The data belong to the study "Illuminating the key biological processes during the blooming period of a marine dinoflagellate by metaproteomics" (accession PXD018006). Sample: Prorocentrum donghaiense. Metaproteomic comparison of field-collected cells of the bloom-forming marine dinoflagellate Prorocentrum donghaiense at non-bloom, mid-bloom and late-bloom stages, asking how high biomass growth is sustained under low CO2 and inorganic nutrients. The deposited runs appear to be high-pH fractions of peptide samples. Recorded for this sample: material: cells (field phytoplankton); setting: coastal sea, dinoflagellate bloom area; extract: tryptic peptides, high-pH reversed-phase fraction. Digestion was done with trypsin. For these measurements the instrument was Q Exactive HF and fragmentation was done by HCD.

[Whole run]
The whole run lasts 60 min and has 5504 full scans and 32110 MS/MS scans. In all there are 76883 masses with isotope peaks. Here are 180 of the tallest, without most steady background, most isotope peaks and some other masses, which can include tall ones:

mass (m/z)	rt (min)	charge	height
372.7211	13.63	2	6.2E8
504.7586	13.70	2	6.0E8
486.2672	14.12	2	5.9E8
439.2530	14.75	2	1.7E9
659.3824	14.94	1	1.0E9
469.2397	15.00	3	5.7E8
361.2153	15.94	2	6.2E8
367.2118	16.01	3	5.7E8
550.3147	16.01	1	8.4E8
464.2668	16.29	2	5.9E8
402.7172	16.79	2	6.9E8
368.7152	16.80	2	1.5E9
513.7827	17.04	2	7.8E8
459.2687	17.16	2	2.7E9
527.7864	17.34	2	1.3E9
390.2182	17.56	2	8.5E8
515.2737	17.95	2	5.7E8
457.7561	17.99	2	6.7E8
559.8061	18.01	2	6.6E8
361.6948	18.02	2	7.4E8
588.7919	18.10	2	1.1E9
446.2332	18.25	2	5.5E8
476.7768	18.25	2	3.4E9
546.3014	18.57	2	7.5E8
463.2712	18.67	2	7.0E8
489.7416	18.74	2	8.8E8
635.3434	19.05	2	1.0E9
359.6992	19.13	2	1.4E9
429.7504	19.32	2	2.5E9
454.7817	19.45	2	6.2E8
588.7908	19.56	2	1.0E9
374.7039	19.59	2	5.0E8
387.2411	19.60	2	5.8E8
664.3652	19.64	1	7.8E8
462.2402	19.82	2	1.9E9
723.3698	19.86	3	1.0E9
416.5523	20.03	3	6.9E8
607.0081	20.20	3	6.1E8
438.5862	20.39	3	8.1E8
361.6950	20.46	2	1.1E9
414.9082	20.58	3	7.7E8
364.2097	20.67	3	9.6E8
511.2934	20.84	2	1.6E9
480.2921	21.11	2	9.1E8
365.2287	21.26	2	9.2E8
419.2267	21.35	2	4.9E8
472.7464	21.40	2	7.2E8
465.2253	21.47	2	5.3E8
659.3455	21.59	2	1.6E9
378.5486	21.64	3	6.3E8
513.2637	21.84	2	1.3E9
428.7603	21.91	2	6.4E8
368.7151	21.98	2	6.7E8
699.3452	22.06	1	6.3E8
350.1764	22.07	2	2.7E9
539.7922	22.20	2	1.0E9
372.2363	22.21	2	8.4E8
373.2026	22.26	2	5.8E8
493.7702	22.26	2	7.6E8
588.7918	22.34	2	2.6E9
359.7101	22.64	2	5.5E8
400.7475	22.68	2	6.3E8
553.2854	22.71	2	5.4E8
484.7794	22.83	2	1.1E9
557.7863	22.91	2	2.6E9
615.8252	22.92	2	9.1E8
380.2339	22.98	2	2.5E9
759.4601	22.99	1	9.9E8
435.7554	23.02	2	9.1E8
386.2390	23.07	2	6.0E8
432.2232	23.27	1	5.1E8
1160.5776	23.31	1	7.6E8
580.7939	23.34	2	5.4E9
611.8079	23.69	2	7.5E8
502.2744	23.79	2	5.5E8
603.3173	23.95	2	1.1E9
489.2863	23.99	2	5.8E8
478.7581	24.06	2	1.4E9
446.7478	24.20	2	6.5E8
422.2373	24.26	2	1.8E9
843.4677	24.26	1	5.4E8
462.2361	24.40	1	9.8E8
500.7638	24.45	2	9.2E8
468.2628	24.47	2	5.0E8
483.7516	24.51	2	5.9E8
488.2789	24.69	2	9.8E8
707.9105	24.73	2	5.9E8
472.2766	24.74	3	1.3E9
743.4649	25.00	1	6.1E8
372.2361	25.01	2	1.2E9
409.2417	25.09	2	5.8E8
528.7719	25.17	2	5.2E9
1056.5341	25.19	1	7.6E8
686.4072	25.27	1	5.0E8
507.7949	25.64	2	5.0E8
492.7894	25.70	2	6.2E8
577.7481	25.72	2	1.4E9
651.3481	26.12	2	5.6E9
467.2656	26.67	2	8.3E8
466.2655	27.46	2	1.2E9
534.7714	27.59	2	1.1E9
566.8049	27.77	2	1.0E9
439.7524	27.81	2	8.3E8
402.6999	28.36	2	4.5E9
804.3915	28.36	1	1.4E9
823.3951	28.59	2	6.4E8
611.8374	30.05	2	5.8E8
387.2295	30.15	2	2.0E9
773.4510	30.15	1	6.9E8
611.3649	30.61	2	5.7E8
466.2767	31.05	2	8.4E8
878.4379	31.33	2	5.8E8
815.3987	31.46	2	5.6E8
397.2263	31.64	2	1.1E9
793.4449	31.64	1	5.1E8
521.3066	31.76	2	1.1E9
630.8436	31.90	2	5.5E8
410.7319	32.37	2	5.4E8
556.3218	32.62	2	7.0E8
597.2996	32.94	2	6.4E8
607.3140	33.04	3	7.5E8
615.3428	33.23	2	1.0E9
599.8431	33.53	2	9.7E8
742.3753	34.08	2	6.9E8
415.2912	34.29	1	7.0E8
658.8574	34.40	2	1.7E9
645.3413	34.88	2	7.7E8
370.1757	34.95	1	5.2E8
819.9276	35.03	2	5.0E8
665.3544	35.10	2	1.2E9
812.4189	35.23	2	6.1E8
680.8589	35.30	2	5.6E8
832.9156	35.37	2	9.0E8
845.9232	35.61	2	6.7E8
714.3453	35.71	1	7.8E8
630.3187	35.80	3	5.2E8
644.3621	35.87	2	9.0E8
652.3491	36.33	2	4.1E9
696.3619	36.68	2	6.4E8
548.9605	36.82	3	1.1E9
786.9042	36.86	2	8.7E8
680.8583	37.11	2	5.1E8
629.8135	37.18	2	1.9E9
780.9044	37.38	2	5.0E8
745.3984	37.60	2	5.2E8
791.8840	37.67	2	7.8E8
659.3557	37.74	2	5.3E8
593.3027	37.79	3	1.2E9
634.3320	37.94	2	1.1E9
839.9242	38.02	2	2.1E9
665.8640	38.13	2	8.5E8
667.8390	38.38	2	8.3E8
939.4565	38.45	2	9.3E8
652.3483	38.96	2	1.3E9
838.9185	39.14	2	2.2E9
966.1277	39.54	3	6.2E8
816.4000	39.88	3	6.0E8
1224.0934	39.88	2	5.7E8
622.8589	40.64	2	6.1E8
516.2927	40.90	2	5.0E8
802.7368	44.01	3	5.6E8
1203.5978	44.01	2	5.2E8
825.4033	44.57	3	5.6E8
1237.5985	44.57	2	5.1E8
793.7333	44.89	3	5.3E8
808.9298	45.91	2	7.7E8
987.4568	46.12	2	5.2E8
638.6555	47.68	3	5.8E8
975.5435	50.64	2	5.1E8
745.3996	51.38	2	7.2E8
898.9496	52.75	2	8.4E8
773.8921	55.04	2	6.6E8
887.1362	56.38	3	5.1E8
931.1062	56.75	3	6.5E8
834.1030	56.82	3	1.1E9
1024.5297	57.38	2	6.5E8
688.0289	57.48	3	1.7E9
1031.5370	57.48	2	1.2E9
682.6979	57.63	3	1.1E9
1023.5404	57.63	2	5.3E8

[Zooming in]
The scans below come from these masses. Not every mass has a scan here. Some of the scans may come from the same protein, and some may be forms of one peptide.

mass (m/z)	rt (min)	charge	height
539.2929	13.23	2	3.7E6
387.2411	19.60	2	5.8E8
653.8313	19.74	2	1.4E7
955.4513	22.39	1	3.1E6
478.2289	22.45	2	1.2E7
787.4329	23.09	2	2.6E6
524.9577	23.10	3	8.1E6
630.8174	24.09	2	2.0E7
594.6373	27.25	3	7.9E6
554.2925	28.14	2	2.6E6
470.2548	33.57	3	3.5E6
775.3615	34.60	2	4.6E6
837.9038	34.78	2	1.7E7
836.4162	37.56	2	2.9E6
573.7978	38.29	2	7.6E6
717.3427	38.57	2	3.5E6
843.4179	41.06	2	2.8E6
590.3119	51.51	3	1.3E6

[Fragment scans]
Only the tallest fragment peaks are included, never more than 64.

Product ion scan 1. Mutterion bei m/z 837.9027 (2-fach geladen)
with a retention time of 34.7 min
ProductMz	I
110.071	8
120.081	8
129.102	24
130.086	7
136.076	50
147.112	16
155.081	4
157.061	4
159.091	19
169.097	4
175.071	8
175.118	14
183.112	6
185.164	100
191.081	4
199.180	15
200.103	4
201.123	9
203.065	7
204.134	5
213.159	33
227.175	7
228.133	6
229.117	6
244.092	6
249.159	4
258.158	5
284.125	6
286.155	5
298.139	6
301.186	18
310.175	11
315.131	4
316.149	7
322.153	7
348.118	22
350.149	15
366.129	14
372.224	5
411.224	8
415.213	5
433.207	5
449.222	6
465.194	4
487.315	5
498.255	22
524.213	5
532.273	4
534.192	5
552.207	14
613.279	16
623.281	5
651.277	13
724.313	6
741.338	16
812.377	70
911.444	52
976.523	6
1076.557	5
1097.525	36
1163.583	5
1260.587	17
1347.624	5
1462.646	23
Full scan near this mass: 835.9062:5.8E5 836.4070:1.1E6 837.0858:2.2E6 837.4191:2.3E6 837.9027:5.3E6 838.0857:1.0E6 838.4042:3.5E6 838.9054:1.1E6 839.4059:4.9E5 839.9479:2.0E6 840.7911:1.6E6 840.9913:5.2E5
Annotated peaks: 147.112 -> y1, 310.175 -> y2, 411.224 -> y3, 498.255 -> y4, 613.279 -> y5, 741.338 -> y6, 812.377 -> y7, 911.444 -> y8, 1097.525 -> y9, 1260.587 -> y10, 1347.624 -> y11, 1462.646 -> y12, 213.159 -> b2, 415.213 -> b4, 129.102 -> y1-18, 130.086 -> y1-17, 724.313 -> y6-17, 185.164 -> a2, 175.071 -> N(deam)S-28 internal, 200.103 -> AQ internal, 201.123 -> LN(deam)-28 internal, 203.065 -> N(deam)S internal, 229.117 -> LN(deam) internal, 244.092 -> QD internal, 258.158 -> WV-28 internal, 286.155 -> WV internal, 298.139 -> LN(deam)S-18 internal, 315.131 -> AQD internal, 316.149 -> LN(deam)S internal, 322.153 -> YW-28 internal, 348.118 -> N(deam)SY-18 internal, 350.149 -> YW internal, 366.129 -> N(deam)SY internal, 552.207 -> N(deam)SYW internal, 136.076 -> imm Y, 159.091 -> imm W
Best hit: VLN(deam)SYWVAQDSTYK, 99%
Protein: Ribosomal protein L15 (PCOR1329_LOCUS47445, A0ABN9UCV3, Prorocentrum cordatum)

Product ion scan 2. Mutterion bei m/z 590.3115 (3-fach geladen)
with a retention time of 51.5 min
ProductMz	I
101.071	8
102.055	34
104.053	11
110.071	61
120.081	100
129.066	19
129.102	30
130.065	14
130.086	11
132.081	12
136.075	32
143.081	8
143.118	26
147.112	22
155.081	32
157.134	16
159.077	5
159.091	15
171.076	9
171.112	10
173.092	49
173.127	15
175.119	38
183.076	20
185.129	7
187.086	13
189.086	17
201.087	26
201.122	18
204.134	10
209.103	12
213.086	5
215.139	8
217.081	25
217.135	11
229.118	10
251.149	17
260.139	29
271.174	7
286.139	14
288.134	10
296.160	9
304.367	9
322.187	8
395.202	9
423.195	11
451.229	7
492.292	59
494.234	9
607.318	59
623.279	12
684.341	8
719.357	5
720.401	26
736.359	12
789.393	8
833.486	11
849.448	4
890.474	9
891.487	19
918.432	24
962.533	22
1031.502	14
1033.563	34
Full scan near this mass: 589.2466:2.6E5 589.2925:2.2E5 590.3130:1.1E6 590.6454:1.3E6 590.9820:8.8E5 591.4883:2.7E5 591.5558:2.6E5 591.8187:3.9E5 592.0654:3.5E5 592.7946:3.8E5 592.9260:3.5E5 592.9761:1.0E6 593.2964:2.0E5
Annotated peaks: 175.119 -> y1, 492.292 -> y4, 607.318 -> y5, 720.401 -> y6, 833.486 -> y7, 962.533 -> y8, 1033.563 -> y9, 201.087 -> b2, 736.359 -> b7, 271.174 -> y2-17, 183.076 -> b2-18, 296.160 -> b3-18, 789.393 -> b8-18, 395.202 -> b8-18^2, 918.432 -> b9-18, 102.055 -> a1, 173.092 -> a2, 143.118 -> LG-28 internal, 157.134 -> AL-28 internal, 171.112 -> LG internal, 185.129 -> AL internal, 201.122 -> DL-28 internal, 209.103 -> HA internal, 229.118 -> DL internal, 251.149 -> LH internal, 286.139 -> LGD internal, 322.187 -> LHA internal, 423.195 -> GDLH internal, 451.229 -> LHAE internal, 110.071 -> imm H, 120.081 -> imm F
Best hit: EALGDLHAELLDGFLR, 99%
Protein: 1,3-beta-glucan synthase component FKS1-like domain-containing protein (PCOR1329_LOCUS12692, A0ABN9QKB2, Prorocentrum cordatum)

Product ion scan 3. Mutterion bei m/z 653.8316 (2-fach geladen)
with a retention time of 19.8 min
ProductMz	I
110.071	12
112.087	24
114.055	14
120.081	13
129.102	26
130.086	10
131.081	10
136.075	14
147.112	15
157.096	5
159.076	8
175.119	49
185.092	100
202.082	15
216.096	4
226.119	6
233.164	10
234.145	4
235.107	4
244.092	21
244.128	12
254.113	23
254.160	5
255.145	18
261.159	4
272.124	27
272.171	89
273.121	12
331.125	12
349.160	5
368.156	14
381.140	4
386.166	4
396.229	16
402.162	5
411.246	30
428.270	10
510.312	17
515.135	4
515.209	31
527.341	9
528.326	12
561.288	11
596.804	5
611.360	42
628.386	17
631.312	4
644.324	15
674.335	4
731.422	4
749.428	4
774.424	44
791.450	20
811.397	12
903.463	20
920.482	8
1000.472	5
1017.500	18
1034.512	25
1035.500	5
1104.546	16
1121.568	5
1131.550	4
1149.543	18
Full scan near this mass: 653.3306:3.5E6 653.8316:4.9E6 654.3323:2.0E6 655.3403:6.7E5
Annotated peaks: no ion series assigned
Best hit: no confident match

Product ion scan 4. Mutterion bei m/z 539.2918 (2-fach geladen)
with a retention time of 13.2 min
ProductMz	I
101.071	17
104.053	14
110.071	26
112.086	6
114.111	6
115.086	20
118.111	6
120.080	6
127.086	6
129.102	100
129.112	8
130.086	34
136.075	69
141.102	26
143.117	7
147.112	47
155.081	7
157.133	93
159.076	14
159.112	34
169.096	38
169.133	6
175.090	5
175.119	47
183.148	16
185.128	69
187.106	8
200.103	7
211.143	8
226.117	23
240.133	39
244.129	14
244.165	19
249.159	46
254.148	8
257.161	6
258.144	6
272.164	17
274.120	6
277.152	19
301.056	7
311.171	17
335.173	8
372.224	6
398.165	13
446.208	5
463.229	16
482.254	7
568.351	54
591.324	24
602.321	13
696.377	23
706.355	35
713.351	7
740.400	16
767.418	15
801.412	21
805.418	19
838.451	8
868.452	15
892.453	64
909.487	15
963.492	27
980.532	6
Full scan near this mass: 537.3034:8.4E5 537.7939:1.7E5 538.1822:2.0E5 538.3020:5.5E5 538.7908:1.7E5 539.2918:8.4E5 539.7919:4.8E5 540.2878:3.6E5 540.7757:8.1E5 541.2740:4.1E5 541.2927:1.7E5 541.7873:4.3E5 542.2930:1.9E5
Annotated peaks: 147.112 -> y1, 335.173 -> y3, 463.229 -> y4, 591.324 -> y5, 706.355 -> y6, 805.418 -> y7, 892.453 -> y8, 963.492 -> y9, 482.254 -> y9^2, 185.128 -> b2, 272.164 -> b3, 129.102 -> y1-18, 130.086 -> y1-17, 446.208 -> y4-17, 254.148 -> b3-18, 157.133 -> a2, 244.165 -> a3, 240.133 -> ASV-18 internal, 258.144 -> ASV internal, 101.071 -> imm Q, 104.053 -> imm M
Best hit: IASVDKQGMK as its M+1 isotope, 99%
Protein: Mitochondrial-processing peptidase subunit alpha (PCOR1329_LOCUS22030, A0ABN9RM74, Prorocentrum cordatum)

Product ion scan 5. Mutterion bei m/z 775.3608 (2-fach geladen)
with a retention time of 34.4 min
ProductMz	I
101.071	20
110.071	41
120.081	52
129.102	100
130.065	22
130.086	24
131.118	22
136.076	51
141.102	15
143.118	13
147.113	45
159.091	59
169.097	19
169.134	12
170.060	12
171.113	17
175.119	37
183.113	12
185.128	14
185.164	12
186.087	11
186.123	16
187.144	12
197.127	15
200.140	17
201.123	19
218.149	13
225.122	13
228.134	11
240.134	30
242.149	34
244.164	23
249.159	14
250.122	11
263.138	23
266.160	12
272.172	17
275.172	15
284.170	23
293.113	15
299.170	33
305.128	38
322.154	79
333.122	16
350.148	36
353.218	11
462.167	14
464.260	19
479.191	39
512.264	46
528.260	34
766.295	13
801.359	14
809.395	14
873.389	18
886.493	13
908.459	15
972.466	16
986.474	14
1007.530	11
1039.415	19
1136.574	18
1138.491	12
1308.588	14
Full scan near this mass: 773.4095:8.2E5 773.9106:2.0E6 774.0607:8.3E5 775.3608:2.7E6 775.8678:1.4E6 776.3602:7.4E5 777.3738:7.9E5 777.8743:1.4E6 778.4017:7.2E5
Annotated peaks: 147.113 -> y1, 284.170 -> y2, 512.264 -> y4, 873.389 -> y7, 972.466 -> y8, 350.148 -> b2, 479.191 -> b3, 129.102 -> y1-18, 130.086 -> y1-17, 266.160 -> y2-18, 809.395 -> y7-64, 908.459 -> y8-64, 1007.530 -> y9-64, 1136.574 -> y10-64, 322.154 -> a2, 110.071 -> imm H, 120.081 -> imm F, 159.091 -> imm W
Best hit: W(ox)FEVVM(ox)VDPMHK, 65% / another sequence or form, 35%
Protein: Ribosomal protein L15 (PCOR1329_LOCUS47445, A0ABN9UCV3, Prorocentrum cordatum), if the peptide is right

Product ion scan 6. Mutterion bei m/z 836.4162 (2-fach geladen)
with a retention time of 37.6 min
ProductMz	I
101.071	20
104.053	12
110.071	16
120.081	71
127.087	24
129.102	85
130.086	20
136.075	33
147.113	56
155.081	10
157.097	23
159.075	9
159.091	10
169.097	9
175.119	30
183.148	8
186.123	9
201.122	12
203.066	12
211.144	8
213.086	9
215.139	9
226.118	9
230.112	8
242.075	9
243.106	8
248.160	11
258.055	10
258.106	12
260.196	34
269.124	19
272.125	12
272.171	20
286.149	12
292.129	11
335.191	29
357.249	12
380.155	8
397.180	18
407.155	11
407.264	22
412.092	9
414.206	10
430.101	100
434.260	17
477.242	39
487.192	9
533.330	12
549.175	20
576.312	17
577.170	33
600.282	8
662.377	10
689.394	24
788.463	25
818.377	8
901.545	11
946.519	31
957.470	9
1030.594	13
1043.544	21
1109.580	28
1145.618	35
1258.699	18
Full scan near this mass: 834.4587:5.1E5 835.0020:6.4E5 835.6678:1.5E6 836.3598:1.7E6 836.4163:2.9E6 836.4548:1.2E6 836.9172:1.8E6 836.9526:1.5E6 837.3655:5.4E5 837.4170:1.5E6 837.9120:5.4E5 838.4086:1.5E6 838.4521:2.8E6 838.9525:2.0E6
Annotated peaks: 147.113 -> y1, 248.160 -> y2, 335.191 -> y3, 434.260 -> y4, 533.330 -> y5, 662.377 -> y6, 946.519 -> y9, 1109.580 -> y10, 157.097 -> b2, 272.125 -> b3, 130.086 -> y1-17, 129.102 -> a2, 292.129 -> SGF internal, 407.155 -> DSGF internal, 120.081 -> imm F, 136.075 -> imm Y
Best hit: GVDSGFYGNLEVVSTK, 99%
Protein: Nucleotide-diphospho-sugar transferase domain-containing protein (PCOR1329_LOCUS43154, A0ABN9TX37, Prorocentrum cordatum)

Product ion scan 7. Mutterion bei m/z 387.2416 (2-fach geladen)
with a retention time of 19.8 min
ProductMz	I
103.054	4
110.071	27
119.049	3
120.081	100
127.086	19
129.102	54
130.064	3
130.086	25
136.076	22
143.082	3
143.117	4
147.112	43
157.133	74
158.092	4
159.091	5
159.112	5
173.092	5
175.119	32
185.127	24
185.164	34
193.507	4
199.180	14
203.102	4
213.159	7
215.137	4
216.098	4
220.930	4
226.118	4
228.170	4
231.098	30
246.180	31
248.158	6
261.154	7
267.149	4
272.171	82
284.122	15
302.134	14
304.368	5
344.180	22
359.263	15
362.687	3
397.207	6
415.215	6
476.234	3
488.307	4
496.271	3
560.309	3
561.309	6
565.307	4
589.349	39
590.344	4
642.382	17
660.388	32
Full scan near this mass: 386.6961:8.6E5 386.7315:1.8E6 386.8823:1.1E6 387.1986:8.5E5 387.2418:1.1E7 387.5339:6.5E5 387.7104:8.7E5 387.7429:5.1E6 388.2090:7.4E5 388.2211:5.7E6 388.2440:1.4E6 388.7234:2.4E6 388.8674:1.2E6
Annotated peaks: 147.112 -> y1, 246.180 -> y2, 359.263 -> y3, 488.307 -> y4, 589.349 -> y5, 660.388 -> y6, 185.127 -> b2, 415.215 -> b4, 129.102 -> y1-18, 130.086 -> y1-17, 228.170 -> y2-18, 642.382 -> y6-18, 397.207 -> b4-18, 157.133 -> a2, 284.122 -> ATE-18 internal, 302.134 -> ATE internal, 344.180 -> TEI internal
Best hit: LATEIVK, 95%
Protein: Mitochondrial-processing peptidase subunit alpha (PCOR1329_LOCUS22030, A0ABN9RM74, Prorocentrum cordatum)

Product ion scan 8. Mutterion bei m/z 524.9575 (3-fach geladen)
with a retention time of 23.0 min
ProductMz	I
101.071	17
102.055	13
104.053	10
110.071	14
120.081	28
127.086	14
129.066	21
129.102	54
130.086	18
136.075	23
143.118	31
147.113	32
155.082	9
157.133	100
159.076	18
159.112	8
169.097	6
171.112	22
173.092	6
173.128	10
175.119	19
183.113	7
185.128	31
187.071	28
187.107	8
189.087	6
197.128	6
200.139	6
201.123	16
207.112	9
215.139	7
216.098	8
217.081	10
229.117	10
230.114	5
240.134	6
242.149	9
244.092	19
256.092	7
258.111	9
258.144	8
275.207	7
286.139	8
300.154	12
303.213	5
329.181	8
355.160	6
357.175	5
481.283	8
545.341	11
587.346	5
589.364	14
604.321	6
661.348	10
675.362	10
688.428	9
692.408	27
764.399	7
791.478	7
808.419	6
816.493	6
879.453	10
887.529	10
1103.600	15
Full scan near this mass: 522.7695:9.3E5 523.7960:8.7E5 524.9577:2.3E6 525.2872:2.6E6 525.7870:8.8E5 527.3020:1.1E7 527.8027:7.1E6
Annotated peaks: 147.113 -> y1, 275.207 -> y2, 589.364 -> y6, 688.428 -> y7, 816.493 -> y8, 887.529 -> y9, 1103.600 -> y11, 185.128 -> b2, 300.154 -> b3, 129.102 -> y1-18, 130.086 -> y1-17, 157.133 -> a2, 240.134 -> AVS-18 internal, 258.144 -> AVS internal, 286.139 -> DAV internal, 329.181 -> QVT internal, 101.071 -> imm Q, 102.055 -> imm E
Best hit: AIDAVSEAQVTAAAKK, 99%
Protein: Mitochondrial-processing peptidase subunit alpha (PCOR1329_LOCUS22030, A0ABN9RM74, Prorocentrum cordatum)

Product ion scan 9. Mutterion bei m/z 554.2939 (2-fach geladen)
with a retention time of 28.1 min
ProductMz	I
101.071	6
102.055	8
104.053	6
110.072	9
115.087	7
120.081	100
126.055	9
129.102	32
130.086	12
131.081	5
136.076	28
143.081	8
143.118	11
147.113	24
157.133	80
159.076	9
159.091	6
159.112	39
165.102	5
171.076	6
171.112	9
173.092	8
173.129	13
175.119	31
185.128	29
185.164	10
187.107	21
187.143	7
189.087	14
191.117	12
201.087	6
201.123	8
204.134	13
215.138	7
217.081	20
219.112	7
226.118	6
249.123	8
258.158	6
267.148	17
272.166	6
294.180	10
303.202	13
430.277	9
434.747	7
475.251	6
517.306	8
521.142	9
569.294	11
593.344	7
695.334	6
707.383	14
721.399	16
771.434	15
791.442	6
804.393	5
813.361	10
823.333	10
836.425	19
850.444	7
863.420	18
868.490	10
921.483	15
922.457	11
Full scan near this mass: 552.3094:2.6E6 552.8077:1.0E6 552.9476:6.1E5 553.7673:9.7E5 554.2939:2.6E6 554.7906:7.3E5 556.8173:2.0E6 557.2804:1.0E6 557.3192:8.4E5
Annotated peaks: 175.119 -> y1, 517.306 -> y5, 721.399 -> y7, 850.444 -> y8, 921.483 -> y9, 187.107 -> b2, 159.112 -> a2, 102.055 -> imm E, 120.081 -> imm F
Best hit: SVAEGFGATLR, 80% / another sequence or form, 20%
Protein: Uncharacterized protein (PCOR1329_LOCUS32906, A0ABN9SV79, Prorocentrum cordatum), if the peptide is right

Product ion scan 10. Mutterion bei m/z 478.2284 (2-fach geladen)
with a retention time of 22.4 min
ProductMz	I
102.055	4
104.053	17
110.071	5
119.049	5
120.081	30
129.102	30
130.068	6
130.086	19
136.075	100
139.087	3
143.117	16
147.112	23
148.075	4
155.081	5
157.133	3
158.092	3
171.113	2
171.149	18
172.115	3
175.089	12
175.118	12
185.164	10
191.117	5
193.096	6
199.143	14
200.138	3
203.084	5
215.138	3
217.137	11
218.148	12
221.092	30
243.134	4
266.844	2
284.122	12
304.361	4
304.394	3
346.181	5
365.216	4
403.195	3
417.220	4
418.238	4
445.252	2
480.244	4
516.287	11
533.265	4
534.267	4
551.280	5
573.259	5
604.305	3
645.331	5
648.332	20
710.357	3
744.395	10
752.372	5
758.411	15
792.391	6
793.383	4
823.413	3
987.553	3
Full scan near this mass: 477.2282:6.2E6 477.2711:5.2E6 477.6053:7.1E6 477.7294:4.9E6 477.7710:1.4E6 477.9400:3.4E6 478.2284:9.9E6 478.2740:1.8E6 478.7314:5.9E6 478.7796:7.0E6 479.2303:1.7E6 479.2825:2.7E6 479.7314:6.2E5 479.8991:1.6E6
Annotated peaks: 147.112 -> y1, 218.148 -> y2, 365.216 -> y3, 480.244 -> y4, 551.280 -> y5, 648.332 -> y6, 792.391 -> y8, 221.092 -> b2, 129.102 -> y1-18, 130.086 -> y1-17, 200.138 -> y2-18, 533.265 -> y5-18, 203.084 -> b2-18, 193.096 -> a2, 284.122 -> PAD internal, 120.081 -> imm F, 136.075 -> imm Y
Best hit: YGSPADFAK, 99%
Protein: Mitochondrial-processing peptidase subunit alpha (PCOR1329_LOCUS22030, A0ABN9RM74, Prorocentrum cordatum)

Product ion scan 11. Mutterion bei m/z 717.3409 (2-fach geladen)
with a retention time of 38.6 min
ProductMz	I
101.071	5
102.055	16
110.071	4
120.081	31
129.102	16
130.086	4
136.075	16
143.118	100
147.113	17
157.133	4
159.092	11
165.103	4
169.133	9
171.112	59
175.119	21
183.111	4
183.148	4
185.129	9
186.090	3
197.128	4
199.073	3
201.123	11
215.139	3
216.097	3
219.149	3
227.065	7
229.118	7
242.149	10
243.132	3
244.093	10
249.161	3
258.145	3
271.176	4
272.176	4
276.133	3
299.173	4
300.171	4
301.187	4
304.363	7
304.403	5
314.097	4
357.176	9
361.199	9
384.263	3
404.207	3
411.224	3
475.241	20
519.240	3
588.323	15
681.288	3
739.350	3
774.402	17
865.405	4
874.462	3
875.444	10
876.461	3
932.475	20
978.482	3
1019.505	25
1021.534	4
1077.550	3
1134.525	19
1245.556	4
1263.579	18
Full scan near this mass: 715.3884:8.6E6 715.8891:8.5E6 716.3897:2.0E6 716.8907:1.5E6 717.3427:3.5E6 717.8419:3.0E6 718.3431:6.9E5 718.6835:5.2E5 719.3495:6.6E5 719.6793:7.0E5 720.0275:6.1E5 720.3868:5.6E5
Annotated peaks: no ion series assigned
Best hit: no peptide assigned

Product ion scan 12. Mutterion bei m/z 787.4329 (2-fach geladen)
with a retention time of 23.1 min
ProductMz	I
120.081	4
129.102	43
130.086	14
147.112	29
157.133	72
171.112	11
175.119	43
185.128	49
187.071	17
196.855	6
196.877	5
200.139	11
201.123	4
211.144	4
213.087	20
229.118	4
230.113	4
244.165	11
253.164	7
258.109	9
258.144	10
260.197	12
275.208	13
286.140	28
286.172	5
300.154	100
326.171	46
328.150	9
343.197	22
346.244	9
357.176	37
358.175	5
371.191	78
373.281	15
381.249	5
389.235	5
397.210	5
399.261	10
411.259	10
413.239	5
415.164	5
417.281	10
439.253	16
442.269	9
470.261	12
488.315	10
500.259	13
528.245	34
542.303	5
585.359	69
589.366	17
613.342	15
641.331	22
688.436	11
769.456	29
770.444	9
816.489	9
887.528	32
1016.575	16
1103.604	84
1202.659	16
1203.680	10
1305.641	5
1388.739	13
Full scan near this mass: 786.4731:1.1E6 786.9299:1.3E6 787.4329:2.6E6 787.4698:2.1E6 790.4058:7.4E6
Annotated peaks: 147.112 -> y1, 275.208 -> y2, 346.244 -> y3, 417.281 -> y4, 488.315 -> y5, 589.366 -> y6, 688.436 -> y7, 816.489 -> y8, 887.528 -> y9, 1016.575 -> y10, 1103.604 -> y11, 1202.659 -> y12, 1388.739 -> y14, 185.128 -> b2, 300.154 -> b3, 371.191 -> b4, 470.261 -> b5, 129.102 -> y1-18, 130.086 -> y1-17, 157.133 -> a2, 343.197 -> a4, 442.269 -> a5, 171.112 -> AV internal, 187.071 -> DA internal, 200.139 -> AK internal, 201.123 -> VT internal, 229.118 -> ID internal, 258.144 -> AVS internal, 286.140 -> DAV internal
Best hit: AIDAVSEAQVTAAAKK as its M+1 isotope, 99%
Protein: Mitochondrial-processing peptidase subunit alpha (PCOR1329_LOCUS22030, A0ABN9RM74, Prorocentrum cordatum)

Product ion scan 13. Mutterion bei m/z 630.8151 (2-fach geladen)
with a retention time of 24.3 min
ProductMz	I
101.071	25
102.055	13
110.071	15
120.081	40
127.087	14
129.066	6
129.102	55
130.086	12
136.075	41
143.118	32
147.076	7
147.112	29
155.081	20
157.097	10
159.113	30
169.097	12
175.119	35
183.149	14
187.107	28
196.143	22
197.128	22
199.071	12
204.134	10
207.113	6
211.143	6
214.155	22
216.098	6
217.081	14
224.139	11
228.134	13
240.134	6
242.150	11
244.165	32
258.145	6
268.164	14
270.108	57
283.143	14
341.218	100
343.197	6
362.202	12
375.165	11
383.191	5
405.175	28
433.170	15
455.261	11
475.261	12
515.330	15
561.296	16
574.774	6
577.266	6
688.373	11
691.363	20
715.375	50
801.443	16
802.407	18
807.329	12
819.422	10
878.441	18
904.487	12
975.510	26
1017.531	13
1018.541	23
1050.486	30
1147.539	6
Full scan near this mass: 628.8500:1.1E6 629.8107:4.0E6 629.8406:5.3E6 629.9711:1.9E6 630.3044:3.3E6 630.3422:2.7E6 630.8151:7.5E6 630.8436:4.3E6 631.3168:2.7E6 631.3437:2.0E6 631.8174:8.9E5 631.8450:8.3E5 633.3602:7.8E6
Annotated peaks: 147.112 -> y1, 244.165 -> y2, 341.218 -> y3, 455.261 -> y4, 715.375 -> y6, 878.441 -> y7, 1050.486 -> y9, 1147.539 -> y10, 211.143 -> b2, 268.164 -> b3, 383.191 -> b4, 129.102 -> y1-18, 130.086 -> y1-17, 183.149 -> a2, 270.108 -> PGD internal, 375.165 -> PYN internal, 433.170 -> PGDY internal, 136.075 -> imm Y
Best hit: IPGDYPYNPPK, 99%
Protein: UBC core domain-containing protein (PCOR1329_LOCUS36067, A0ABN9T745, Prorocentrum cordatum)

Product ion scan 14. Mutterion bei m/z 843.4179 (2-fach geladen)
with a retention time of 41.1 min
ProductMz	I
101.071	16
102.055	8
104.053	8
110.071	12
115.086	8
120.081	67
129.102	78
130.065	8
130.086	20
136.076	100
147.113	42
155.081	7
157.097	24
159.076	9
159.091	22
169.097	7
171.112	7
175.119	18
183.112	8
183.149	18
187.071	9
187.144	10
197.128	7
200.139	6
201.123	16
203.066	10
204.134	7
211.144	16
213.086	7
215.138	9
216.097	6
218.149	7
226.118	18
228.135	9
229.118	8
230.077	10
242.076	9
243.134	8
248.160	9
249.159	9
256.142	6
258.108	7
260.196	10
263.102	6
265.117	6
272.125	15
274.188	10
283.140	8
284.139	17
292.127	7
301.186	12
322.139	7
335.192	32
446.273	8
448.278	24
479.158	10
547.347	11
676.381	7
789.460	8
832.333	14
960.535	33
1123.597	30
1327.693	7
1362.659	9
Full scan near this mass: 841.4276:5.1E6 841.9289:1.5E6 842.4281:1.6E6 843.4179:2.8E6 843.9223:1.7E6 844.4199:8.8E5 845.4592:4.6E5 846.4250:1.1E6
Annotated peaks: no ion series assigned
Best hit: none found

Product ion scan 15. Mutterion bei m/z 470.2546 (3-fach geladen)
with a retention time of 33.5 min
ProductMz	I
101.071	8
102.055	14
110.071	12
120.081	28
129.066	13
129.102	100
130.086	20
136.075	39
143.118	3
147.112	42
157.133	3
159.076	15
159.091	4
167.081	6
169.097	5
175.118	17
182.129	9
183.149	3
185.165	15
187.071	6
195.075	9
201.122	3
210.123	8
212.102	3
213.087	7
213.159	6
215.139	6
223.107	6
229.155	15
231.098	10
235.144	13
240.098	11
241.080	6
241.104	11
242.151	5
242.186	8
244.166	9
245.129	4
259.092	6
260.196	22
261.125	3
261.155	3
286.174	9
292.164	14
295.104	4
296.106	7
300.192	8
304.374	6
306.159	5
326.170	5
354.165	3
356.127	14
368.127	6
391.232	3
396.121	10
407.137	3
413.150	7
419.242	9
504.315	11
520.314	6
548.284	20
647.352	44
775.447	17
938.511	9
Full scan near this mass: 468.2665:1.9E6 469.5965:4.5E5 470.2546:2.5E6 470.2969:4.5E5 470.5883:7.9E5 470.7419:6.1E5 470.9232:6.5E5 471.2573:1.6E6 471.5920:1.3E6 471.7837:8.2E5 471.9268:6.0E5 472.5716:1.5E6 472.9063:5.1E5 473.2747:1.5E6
Annotated peaks: 175.118 -> y1, 306.159 -> y2, 419.242 -> y3, 210.123 -> y3^2, 548.284 -> y4, 647.352 -> y5, 775.447 -> y6, 938.511 -> y7, 259.092 -> b2, 241.080 -> b2-18, 354.165 -> b3-18, 102.055 -> a1, 231.098 -> a2, 391.232 -> VYK internal, 504.315 -> IVYK internal, 136.075 -> imm Y
Best hit: EEIVYKVELMR, 99%
Protein: Mitochondrial-processing peptidase subunit alpha (PCOR1329_LOCUS22030, A0ABN9RM74, Prorocentrum cordatum)

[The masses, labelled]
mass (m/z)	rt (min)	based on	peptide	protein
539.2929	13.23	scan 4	IASVDKQGMK as its M+1 isotope	Mitochondrial-processing peptidase subunit alpha (A0ABN9RM74)
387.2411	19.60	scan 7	LATEIVK	Mitochondrial-processing peptidase subunit alpha (A0ABN9RM74)
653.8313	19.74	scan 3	unknown	-
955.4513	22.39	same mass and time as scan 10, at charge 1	YGSPADFAK	Mitochondrial-processing peptidase subunit alpha (A0ABN9RM74)
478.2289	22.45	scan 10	YGSPADFAK	Mitochondrial-processing peptidase subunit alpha (A0ABN9RM74)
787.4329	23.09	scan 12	AIDAVSEAQVTAAAKK as its M+1 isotope	Mitochondrial-processing peptidase subunit alpha (A0ABN9RM74)
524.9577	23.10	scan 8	AIDAVSEAQVTAAAKK	Mitochondrial-processing peptidase subunit alpha (A0ABN9RM74)
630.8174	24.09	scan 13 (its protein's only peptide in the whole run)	IPGDYPYNPPK	UBC core domain-containing protein (A0ABN9T745) (rests on one peptide)
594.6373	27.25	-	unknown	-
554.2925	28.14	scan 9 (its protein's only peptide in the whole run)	SVAEGFGATLR (uncertain)	Uncharacterized protein (A0ABN9SV79), if the peptide is right (rests on one peptide)
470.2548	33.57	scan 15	EEIVYKVELMR	Mitochondrial-processing peptidase subunit alpha (A0ABN9RM74)
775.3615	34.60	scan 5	W(ox)FEVVM(ox)VDPMHK (uncertain)	Ribosomal protein L15 (A0ABN9UCV3), if the peptide is right
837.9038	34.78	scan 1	VLN(deam)SYWVAQDSTYK	Ribosomal protein L15 (A0ABN9UCV3)
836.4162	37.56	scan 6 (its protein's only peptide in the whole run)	GVDSGFYGNLEVVSTK	Nucleotide-diphospho-sugar transferase domain-containing protein (A0ABN9TX37) (rests on one peptide)
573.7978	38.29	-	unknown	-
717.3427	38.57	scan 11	unknown	-
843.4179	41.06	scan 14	unknown	-
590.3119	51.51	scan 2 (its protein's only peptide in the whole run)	EALGDLHAELLDGFLR	1,3-beta-glucan synthase component FKS1-like domain-containing protein (A0ABN9QKB2) (rests on one peptide)

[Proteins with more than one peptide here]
- Scans 4, 7, 8, 10, 12 and 15: 5 peptides of Mitochondrial-processing peptidase subunit alpha (PCOR1329_LOCUS22030, A0ABN9RM74, Prorocentrum cordatum). These scans cover residues 12-21, 82-92, 181-187 and 276-300 of its 329 residues.